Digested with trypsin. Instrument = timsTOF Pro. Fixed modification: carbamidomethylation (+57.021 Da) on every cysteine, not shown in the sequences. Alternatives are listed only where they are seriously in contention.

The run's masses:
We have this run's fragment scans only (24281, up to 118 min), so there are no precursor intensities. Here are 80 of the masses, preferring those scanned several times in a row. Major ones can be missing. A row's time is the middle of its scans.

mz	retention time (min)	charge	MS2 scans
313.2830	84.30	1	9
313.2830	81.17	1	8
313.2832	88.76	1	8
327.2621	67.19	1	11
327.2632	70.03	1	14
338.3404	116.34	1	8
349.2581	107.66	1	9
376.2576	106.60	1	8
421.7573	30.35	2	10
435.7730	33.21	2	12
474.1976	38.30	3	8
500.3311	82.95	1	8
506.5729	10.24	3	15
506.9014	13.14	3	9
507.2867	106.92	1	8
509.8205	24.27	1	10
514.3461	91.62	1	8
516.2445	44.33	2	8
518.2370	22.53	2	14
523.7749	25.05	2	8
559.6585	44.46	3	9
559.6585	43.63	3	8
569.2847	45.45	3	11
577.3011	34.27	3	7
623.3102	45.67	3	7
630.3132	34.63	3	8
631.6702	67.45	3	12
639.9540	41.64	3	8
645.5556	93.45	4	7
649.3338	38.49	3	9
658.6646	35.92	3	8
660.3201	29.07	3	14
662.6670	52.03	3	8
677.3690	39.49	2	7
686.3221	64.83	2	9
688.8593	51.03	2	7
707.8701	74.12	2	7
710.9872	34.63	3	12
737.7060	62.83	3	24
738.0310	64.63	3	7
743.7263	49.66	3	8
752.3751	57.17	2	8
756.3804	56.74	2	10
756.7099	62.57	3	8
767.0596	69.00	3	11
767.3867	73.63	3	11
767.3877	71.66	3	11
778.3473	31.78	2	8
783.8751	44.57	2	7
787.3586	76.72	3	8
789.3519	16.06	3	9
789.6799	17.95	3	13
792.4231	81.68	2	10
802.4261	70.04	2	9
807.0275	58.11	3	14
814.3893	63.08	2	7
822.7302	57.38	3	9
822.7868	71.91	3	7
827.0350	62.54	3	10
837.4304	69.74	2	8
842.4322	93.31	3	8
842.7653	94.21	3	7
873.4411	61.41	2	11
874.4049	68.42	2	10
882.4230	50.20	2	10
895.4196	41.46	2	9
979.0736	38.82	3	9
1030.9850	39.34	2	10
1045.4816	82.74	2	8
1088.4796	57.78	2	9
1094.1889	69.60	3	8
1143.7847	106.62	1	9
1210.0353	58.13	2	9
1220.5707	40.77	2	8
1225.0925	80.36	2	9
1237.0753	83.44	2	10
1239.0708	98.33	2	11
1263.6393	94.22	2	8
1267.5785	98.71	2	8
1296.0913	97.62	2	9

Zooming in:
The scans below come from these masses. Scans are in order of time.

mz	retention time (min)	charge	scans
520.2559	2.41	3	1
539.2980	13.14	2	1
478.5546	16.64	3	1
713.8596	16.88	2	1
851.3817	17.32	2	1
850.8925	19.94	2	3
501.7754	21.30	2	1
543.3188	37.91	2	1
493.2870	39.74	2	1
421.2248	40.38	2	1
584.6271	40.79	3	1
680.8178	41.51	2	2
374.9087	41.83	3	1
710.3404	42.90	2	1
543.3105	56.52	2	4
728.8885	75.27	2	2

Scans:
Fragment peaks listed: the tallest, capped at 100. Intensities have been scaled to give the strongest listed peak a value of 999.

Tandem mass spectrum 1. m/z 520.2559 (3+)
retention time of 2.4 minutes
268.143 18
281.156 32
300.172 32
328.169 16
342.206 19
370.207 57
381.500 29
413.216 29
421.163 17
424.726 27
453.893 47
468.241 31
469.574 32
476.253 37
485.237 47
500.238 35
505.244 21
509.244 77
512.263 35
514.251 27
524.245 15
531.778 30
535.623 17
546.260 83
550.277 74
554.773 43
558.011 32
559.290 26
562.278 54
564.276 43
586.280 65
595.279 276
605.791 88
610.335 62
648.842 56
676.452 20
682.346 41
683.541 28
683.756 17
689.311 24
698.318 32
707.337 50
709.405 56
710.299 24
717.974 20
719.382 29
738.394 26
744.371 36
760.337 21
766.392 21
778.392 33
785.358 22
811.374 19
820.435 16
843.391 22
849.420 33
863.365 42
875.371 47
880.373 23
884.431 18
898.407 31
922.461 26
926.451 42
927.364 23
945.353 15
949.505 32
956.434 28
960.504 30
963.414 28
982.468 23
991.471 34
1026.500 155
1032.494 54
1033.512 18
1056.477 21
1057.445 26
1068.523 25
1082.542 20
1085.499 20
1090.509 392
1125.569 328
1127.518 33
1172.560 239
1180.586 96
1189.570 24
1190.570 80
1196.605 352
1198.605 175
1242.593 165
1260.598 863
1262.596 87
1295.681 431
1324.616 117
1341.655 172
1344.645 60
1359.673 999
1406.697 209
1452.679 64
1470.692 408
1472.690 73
Peak annotations:
b3-H2O 281.156
b4 370.207
y13+++ 453.893
y11-H2O++ 586.280
b14-NH3++ 698.318
y14++ 744.371
y7 760.337
y10-CH4SO 1026.500
y10 1090.509
y11-CH4SO 1125.569
y11 1189.570
y12-CH4SO 1196.605
y12-H2O 1242.593
y12 1260.598
y13-CH4SO 1295.681
y13-H2O 1341.655
y13 1359.673
y14-NH3 1470.692
Best match: AQVAVSSRHM[Oxidation]GANSK, probability 0.98

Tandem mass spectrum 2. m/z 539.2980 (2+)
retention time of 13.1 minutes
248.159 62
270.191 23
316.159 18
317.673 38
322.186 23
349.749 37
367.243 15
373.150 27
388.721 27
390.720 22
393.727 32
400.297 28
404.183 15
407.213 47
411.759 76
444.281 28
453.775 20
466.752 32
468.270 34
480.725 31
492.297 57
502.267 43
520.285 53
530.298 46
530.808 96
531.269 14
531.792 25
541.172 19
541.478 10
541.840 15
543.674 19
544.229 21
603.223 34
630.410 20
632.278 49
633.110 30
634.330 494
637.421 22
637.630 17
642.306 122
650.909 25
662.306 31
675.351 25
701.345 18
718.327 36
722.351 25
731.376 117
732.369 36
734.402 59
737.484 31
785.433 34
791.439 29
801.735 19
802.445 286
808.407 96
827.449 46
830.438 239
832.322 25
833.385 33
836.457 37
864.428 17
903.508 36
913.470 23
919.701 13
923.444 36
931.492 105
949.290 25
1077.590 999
Peak annotations:
y2 248.159
b2 270.191
b5++ 317.673
b7-NH3++ 407.213
y4 444.281
b4-H2O 502.267
b4 520.285
parent-H2O++ 530.298
b5 634.330
b6 731.376
y7 808.407
b7 830.438
b8-H2O 913.470
b8 931.492
Best match: LRSYNPVTK, probability 0.98

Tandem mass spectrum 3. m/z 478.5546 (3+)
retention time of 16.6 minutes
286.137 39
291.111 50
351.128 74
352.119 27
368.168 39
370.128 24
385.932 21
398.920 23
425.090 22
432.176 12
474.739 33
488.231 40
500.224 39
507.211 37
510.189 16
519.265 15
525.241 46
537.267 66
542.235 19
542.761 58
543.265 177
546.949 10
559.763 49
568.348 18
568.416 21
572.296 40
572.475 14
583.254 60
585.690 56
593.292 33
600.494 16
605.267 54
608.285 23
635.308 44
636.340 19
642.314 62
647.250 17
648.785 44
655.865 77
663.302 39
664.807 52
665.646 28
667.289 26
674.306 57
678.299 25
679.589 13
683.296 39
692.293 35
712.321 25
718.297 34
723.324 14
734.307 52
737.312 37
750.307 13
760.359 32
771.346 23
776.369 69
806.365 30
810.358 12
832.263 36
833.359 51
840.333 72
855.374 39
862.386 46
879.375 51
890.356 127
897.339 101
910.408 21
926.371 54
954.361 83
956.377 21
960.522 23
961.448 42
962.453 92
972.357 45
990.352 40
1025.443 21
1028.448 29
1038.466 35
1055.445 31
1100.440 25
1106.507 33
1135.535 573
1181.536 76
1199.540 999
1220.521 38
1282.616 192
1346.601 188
Peak annotations:
y5 537.267
y10++ 542.761
y12-H2O++ 664.807
y6-NH3 683.296
b8-H2O 879.375
y11-CH4SO 1135.535
y11-H2O 1181.536
y11 1199.540
y12-CH4SO 1282.616
y12 1346.601
Best match: SFDGRGNYSM[Oxidation]GVK, probability 0.90

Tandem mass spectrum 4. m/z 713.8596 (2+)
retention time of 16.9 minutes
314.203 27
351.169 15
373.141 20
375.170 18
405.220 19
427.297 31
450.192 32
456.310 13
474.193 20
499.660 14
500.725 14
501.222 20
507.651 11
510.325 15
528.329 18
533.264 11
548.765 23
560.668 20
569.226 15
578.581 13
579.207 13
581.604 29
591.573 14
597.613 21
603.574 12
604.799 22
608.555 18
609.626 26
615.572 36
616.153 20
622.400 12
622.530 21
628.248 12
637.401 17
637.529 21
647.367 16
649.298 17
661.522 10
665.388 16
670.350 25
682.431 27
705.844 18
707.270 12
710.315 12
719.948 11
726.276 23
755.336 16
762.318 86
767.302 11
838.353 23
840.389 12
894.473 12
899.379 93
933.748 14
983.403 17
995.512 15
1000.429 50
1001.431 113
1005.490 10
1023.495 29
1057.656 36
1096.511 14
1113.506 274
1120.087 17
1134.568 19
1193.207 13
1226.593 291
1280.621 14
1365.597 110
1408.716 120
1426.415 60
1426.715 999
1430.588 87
Peak annotations:
b3 314.203
b4 427.297
y7++ 450.192
y8++ 500.725
b5-H2O 510.325
b5 528.329
y4 533.264
y10-H2O++ 604.799
a6 637.401
b6 665.388
y11++ 670.350
y6 762.318
b8 894.473
y7 899.379
y8-NH3 983.403
a9 995.512
y8 1000.429
b9-H2O 1005.490
b9 1023.495
y9-NH3 1096.511
y9 1113.506
y10 1226.593
b11 1280.621
parent 1426.715
Best match: SIILTHNDEQEK, probability 0.99

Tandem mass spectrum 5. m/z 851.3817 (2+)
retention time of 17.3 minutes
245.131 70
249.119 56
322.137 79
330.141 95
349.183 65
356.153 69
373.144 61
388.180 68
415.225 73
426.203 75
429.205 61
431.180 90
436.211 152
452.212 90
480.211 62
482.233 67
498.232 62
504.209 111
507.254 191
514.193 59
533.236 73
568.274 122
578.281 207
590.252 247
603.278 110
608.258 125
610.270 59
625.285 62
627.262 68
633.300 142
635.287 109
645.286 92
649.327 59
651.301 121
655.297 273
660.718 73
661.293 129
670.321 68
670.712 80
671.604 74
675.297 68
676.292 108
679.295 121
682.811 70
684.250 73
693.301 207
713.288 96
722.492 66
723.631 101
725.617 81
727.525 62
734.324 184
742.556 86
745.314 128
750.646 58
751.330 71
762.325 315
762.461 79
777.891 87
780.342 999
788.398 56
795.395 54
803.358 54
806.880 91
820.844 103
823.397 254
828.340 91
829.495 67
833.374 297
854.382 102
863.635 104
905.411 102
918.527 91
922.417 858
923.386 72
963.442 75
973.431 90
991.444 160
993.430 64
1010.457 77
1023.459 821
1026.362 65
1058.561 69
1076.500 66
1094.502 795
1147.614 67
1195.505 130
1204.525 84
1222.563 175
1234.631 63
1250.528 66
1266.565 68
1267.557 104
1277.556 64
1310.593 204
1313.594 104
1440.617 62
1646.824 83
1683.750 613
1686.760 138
Peak annotations:
b3 322.137
y3 349.183
internal SQAT 388.180
y9++ 426.203
y4 436.211
a5 452.212
b5 480.211
y5 507.254
y6 578.281
b6-H2O 590.252
y13-NH3++ 603.278
b6 608.258
a7 651.301
y14++ 655.297
b7-H2O 661.293
y7-H2O 675.297
y7-NH3 676.292
b7 679.295
y7 693.301
y16++ 734.324
y8-H2O 762.325
b8 780.342
b9-H2O 833.374
b10-NH3 905.411
b10 922.417
b11-H2O 991.444
y11 1023.459
y12-H2O 1076.500
y12 1094.502
b13 1195.505
y13-H2O 1204.525
y13 1222.563
b14 1266.565
b16 1440.617
Best match: AYSASQATAASN[Deamidated]AASSSR, probability 0.99

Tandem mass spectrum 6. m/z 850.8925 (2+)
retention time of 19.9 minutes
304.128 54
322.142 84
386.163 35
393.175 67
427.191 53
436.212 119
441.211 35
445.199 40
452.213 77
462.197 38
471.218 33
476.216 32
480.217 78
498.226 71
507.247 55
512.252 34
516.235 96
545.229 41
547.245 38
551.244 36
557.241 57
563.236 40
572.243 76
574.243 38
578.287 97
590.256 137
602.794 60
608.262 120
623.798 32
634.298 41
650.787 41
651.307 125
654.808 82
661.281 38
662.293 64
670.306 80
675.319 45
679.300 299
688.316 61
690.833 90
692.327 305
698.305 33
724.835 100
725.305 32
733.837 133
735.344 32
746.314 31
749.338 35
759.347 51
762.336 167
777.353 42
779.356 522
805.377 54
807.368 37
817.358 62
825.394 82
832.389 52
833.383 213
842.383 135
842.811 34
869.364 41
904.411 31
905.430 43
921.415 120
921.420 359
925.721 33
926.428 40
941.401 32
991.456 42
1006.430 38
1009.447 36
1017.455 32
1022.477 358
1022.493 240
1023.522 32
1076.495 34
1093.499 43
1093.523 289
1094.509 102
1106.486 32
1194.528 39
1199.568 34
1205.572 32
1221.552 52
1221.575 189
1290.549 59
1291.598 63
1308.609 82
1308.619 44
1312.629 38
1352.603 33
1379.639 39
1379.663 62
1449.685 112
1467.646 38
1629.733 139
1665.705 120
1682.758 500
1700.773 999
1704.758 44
Relative to scan 5, the neutral mass is about 0.98 Da lighter. The peaks in common include that scan's b3, b6, b7, y4, y5 and y6. Shifted by that mass: scan 5's b13 to 1194.528, y7 to 692.327, y11 to 1022.493, y12 to 1093.523, y13 to 1221.575.
Peak annotations:
b3-H2O 304.128
b3 322.142
b4 393.175
y4 436.212
y10-H2O++ 452.213
b5-H2O 462.197
y5 507.247
y6 578.287
b6-H2O 590.256
b6 608.262
a7 651.307
y14++ 654.808
b7-H2O 661.281
b7 679.300
y7 692.327
y16-H2O++ 724.835
y16++ 733.837
b8-H2O 762.336
y8 779.356
y9-H2O 832.389
b9-H2O 833.383
parent-NH3++ 842.383
b10-H2O 904.411
y10 921.420
b11-H2O 991.456
b11 1009.447
y11 1022.493
y12-NH3 1076.495
y12 1093.523
b12-NH3 1106.486
b13 1194.528
y13 1221.575
y14-NH3 1291.598
y14 1308.609
b15 1352.603
y15 1379.639
y17 1629.733
parent 1700.773
Best match: AYSASQATAASNAASSSR, probability 0.99

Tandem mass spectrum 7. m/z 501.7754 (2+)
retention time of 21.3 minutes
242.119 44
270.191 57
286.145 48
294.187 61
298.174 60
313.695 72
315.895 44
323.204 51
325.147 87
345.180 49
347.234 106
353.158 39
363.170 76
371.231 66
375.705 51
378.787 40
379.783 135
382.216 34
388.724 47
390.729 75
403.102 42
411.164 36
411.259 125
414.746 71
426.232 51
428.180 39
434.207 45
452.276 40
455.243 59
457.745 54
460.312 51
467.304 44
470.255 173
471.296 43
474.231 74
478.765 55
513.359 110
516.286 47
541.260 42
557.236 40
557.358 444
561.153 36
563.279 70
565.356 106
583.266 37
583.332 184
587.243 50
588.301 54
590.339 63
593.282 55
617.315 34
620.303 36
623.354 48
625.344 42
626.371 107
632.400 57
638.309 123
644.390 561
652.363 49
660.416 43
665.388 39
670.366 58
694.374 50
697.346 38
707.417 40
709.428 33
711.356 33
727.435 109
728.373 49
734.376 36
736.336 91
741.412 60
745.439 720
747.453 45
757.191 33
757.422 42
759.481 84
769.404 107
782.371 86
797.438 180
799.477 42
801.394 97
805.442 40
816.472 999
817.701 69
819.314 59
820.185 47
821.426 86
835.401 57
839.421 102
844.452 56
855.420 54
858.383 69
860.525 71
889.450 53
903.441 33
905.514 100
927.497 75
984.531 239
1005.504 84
Peak annotations:
internal SPL 298.174
y6-H2O++ 313.695
y3 347.234
internal SPLI 411.259
b5-H2O 428.180
y4 460.312
y5 557.358
y6-H2O 626.371
b7-H2O 638.309
y6 644.390
y7-H2O 727.435
a8 741.412
y7 745.439
b8 769.404
y8 816.472
y9-H2O 927.497
Best match: GEATSPLISK, probability 0.99

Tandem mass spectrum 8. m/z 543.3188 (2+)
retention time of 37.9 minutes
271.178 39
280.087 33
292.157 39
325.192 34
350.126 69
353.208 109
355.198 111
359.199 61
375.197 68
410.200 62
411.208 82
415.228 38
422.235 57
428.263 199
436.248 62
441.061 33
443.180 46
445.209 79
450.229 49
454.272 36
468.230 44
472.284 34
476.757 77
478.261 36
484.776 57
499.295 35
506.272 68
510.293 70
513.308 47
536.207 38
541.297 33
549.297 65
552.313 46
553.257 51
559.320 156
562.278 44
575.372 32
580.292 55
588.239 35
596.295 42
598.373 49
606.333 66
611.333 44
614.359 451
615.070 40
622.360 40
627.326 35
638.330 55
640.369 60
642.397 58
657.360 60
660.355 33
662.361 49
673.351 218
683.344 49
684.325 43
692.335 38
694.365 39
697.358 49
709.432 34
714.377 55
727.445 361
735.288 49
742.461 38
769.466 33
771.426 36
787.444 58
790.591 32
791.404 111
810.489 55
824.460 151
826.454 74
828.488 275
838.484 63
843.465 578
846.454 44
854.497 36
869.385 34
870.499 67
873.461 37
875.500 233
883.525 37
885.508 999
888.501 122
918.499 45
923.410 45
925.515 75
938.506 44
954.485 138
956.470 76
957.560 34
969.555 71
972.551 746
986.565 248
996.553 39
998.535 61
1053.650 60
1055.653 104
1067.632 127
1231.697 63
Peak annotations:
b4 359.199
y4 428.263
b5-H2O 454.272
b5 472.284
y10-H2O++ 484.776
b6-H2O 541.297
y6 614.359
b7-H2O 640.369
y7-H2O 709.432
y7 727.445
y8-H2O 810.489
y8 828.488
b9 854.497
y9 885.508
y10-NH3 969.555
y10 986.565
Best match: VTGTLSVPVGR, probability 0.99

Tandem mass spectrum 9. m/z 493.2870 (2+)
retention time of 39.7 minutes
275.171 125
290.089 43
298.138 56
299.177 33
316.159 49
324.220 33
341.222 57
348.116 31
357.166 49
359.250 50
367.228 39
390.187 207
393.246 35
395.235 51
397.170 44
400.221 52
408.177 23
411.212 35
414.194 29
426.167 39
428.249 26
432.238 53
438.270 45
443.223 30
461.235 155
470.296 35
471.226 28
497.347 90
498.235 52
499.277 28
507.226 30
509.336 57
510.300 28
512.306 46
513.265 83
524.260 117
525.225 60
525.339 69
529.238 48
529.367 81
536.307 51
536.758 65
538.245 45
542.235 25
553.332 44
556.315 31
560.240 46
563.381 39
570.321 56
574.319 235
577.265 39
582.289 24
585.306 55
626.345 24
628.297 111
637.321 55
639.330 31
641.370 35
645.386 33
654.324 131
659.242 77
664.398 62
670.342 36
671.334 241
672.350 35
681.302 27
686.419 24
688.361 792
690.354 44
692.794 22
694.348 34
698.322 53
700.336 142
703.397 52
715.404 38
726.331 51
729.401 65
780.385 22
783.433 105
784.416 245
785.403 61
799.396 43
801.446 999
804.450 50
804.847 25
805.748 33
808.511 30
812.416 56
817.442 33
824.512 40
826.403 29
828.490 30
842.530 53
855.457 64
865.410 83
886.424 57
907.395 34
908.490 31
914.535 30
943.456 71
Peak annotations:
y3 275.171
y5-H2O 443.223
y5 461.235
a5 497.347
b5 525.339
y6 574.319
y7-NH3 671.334
y7 688.361
y8-H2O 783.433
y8-NH3 784.416
y8 801.446
y9 914.535
Best match: AIINLADGAK, probability 0.99

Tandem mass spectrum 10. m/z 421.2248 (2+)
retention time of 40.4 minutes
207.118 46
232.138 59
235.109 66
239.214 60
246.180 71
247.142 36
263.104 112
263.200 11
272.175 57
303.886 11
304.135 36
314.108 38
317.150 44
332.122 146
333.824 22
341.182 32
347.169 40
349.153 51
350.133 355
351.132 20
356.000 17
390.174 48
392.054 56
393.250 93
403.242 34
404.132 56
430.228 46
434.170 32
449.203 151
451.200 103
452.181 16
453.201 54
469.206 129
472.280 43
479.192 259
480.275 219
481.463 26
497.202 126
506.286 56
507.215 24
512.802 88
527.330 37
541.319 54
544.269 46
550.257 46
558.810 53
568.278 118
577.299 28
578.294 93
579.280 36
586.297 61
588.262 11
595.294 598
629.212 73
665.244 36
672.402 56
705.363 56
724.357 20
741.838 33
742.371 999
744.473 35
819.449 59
Peak annotations:
y2 246.180
b2 247.142
internal FDS-H2O 332.122
internal FDS 350.133
y3 393.250
b4 449.203
y4 480.275
internal FDSF 497.202
y5-H2O 577.299
y5 595.294
y6-H2O 724.357
y6 742.371
Best match: VFDSFVK, probability 0.75

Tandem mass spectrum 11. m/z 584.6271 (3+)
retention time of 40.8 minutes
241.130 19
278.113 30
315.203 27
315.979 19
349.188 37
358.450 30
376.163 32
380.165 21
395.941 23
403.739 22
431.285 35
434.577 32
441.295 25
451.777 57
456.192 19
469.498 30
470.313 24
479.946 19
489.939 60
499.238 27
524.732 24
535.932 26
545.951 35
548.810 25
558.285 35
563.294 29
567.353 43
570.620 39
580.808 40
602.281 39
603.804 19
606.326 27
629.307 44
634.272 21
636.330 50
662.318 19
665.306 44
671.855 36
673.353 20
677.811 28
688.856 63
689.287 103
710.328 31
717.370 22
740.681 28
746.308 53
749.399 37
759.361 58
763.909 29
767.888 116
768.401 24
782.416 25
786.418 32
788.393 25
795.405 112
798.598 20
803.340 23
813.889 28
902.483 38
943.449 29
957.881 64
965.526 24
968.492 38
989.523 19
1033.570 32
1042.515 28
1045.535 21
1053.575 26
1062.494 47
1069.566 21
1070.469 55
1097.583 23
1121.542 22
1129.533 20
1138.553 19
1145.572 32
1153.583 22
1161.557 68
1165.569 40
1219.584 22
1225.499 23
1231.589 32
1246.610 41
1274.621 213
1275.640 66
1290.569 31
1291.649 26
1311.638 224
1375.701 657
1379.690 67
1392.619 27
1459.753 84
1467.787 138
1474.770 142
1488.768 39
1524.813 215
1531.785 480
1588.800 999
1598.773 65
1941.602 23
Peak annotations:
b3 278.113
y3 315.203
y10-CH4SO++ 548.810
parent-CH4SO+++ 563.294
y10++ 580.808
y11-NH3++ 629.307
b12++ 662.318
b13-H2O++ 710.328
b14-NH3++ 759.361
b8-CH4SO 788.393
b11-NH3 1219.584
y12 1375.701
y14-CH4SO 1467.787
y13 1474.770
y15-CH4SO 1524.813
y14 1531.785
y15 1588.800
Best match: YGGVTNM[Oxidation]LDRLSNPAK, probability 0.90

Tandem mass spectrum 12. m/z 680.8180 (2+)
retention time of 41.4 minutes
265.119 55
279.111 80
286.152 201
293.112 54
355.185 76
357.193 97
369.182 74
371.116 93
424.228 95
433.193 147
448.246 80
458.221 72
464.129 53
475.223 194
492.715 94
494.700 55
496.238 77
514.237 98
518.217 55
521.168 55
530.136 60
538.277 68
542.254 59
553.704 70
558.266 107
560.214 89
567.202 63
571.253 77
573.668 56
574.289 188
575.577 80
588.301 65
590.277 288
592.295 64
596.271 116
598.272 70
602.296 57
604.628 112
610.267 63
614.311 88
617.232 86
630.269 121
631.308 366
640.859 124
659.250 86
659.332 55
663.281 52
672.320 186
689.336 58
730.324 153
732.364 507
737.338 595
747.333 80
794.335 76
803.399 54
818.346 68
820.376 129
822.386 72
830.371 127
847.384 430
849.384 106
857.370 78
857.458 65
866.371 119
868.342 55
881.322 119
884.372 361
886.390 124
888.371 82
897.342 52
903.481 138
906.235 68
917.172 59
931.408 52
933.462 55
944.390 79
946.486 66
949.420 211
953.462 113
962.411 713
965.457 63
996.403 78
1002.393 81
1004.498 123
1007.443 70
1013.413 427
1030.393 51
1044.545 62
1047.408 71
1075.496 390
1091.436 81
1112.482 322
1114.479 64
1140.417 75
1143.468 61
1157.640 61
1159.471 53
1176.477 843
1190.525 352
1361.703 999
Peak annotations:
y4 475.223
b5-H2O 496.238
y5 574.289
y6 631.308
b7 730.324
y7 732.364
y8-NH3 830.371
y8 847.384
y9-H2O 944.390
y9 962.411
y10 1075.496
y11 1190.525
Best match: GLDLDDTGVDNAR, probability 0.99

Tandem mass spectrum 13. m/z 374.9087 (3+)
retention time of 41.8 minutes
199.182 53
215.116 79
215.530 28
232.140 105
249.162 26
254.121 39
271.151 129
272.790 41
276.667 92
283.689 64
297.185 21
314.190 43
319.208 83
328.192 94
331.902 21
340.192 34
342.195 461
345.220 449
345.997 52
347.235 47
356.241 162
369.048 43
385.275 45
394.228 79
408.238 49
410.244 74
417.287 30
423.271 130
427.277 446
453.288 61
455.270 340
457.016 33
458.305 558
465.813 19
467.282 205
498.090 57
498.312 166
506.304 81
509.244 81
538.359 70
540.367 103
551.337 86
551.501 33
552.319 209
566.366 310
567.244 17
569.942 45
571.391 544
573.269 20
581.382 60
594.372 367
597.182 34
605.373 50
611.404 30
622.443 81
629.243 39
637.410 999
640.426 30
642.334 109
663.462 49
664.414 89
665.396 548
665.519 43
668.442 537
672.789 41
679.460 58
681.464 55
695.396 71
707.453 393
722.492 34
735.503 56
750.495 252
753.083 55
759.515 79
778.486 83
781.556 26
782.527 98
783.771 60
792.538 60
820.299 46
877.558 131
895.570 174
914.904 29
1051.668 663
Peak annotations:
y2-NH3 215.116
y2 232.140
internal GGR 271.151
b6++ 276.667
a4 314.190
y3-NH3 328.192
b4 342.195
y3 345.220
a5 427.277
b5 455.270
y4 458.305
b6 552.319
y5 571.391
a7 637.410
b7 665.396
y6 668.442
a8 750.495
b8 778.486
y10 1051.668
Best match: AGGRIPLIIGR, probability 0.99

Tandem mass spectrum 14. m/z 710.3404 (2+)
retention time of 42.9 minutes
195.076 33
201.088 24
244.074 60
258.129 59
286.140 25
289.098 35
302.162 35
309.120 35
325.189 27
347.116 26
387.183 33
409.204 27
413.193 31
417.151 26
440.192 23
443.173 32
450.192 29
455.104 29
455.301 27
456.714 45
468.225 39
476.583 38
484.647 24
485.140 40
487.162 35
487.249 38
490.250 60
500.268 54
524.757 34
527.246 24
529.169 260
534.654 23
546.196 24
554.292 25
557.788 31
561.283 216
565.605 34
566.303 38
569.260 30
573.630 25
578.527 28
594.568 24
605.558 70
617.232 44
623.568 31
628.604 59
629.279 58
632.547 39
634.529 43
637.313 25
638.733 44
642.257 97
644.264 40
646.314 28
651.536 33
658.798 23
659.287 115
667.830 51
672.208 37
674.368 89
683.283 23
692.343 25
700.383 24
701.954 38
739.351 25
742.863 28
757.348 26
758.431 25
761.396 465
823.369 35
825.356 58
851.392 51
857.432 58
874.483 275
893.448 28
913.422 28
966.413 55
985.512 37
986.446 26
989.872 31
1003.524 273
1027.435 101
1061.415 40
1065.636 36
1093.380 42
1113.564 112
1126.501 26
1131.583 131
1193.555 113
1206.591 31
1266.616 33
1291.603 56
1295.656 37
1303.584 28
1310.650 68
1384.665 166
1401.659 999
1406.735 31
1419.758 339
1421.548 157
Peak annotations:
internal ADV 286.140
b2 289.098
internal SIAD 387.183
b3 417.151
y4 490.250
b4-NH3 529.169
b4 546.196
y10-NH3++ 557.788
y5 561.283
y10++ 566.303
y11-H2O++ 637.313
b5-NH3 642.257
y11++ 646.314
b5 659.287
y6 674.368
y7 761.396
y8 874.483
b8-NH3 913.422
y9-H2O 985.512
y9 1003.524
b9-H2O 1027.435
y10-H2O 1113.564
b10-H2O 1126.501
y10 1131.583
y11 1291.603
Best match: QCQELSIADVEK, probability 0.99

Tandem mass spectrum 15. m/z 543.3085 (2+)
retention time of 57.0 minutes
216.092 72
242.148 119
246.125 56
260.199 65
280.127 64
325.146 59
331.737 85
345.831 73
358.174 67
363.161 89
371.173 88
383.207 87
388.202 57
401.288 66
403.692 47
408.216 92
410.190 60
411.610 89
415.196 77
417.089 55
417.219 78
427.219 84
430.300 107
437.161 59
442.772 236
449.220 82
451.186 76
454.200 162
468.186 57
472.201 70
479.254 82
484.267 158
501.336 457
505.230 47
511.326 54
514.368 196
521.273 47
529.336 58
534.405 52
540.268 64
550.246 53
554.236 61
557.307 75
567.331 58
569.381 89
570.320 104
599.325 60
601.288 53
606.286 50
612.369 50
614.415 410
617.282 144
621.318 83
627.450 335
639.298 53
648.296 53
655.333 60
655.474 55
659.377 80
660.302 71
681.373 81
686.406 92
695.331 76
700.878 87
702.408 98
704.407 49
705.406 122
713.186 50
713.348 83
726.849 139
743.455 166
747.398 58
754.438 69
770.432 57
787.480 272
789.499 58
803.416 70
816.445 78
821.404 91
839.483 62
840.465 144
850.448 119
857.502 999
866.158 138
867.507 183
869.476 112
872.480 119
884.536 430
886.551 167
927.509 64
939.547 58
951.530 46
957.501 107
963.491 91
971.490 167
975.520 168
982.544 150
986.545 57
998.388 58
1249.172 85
Peak annotations:
y3 401.288
y7++ 442.772
y4 514.368
b5-H2O 554.236
y5 627.450
y6 787.480
y7-NH3 867.507
y7 884.536
Best match: NSPCLLILR, probability 0.90

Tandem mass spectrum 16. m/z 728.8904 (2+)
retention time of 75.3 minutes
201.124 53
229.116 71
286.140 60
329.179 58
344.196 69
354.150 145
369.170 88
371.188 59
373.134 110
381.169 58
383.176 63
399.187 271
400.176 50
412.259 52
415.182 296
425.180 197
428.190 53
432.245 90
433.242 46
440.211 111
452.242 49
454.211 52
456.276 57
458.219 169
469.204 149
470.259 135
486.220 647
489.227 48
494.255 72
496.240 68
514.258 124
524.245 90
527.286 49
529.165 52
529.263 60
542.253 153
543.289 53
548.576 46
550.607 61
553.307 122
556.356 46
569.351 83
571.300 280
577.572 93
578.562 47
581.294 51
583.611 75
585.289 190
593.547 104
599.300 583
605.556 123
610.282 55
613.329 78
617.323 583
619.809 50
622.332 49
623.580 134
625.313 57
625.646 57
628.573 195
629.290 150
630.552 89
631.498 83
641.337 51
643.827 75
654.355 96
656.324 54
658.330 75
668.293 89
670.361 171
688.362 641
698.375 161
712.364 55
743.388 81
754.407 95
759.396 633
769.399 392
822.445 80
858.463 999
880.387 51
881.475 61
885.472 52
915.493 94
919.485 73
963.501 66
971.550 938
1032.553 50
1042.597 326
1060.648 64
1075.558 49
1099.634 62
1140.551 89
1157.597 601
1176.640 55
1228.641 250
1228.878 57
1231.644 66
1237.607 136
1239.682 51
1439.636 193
Peak annotations:
a2 201.124
b2 229.116
internal DVA 286.140
b4 415.182
y4 432.245
b5 486.220
b6-H2O 581.294
b6 599.300
y6 617.323
y7-H2O 670.361
y7 688.362
b7 698.375
y8 759.396
b8 769.399
b9-H2O 822.445
y9 858.463
y10 971.550
y11 1042.597
b12 1140.551
y12 1157.597
y13 1228.641
Best match: DIADAIVAAGQDVAK, probability 0.99

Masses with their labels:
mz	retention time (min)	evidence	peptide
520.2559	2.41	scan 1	AQVAVSSRHM[Oxidation]GANSK
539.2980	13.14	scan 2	LRSYNPVTK
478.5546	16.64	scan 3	SFDGRGNYSM[Oxidation]GVK
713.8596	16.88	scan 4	SIILTHNDEQEK
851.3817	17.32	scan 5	AYSASQATAASN[Deamidated]AASSSR
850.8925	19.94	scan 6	AYSASQATAASNAASSSR
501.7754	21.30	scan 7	GEATSPLISK
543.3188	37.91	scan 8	VTGTLSVPVGR
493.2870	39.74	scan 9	AIINLADGAK
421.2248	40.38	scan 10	VFDSFVK (uncertain)
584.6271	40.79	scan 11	YGGVTNM[Oxidation]LDRLSNPAK
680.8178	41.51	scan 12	GLDLDDTGVDNAR
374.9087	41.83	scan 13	AGGRIPLIIGR
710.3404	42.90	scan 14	QCQELSIADVEK
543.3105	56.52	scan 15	NSPCLLILR
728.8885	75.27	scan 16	DIADAIVAAGQDVAK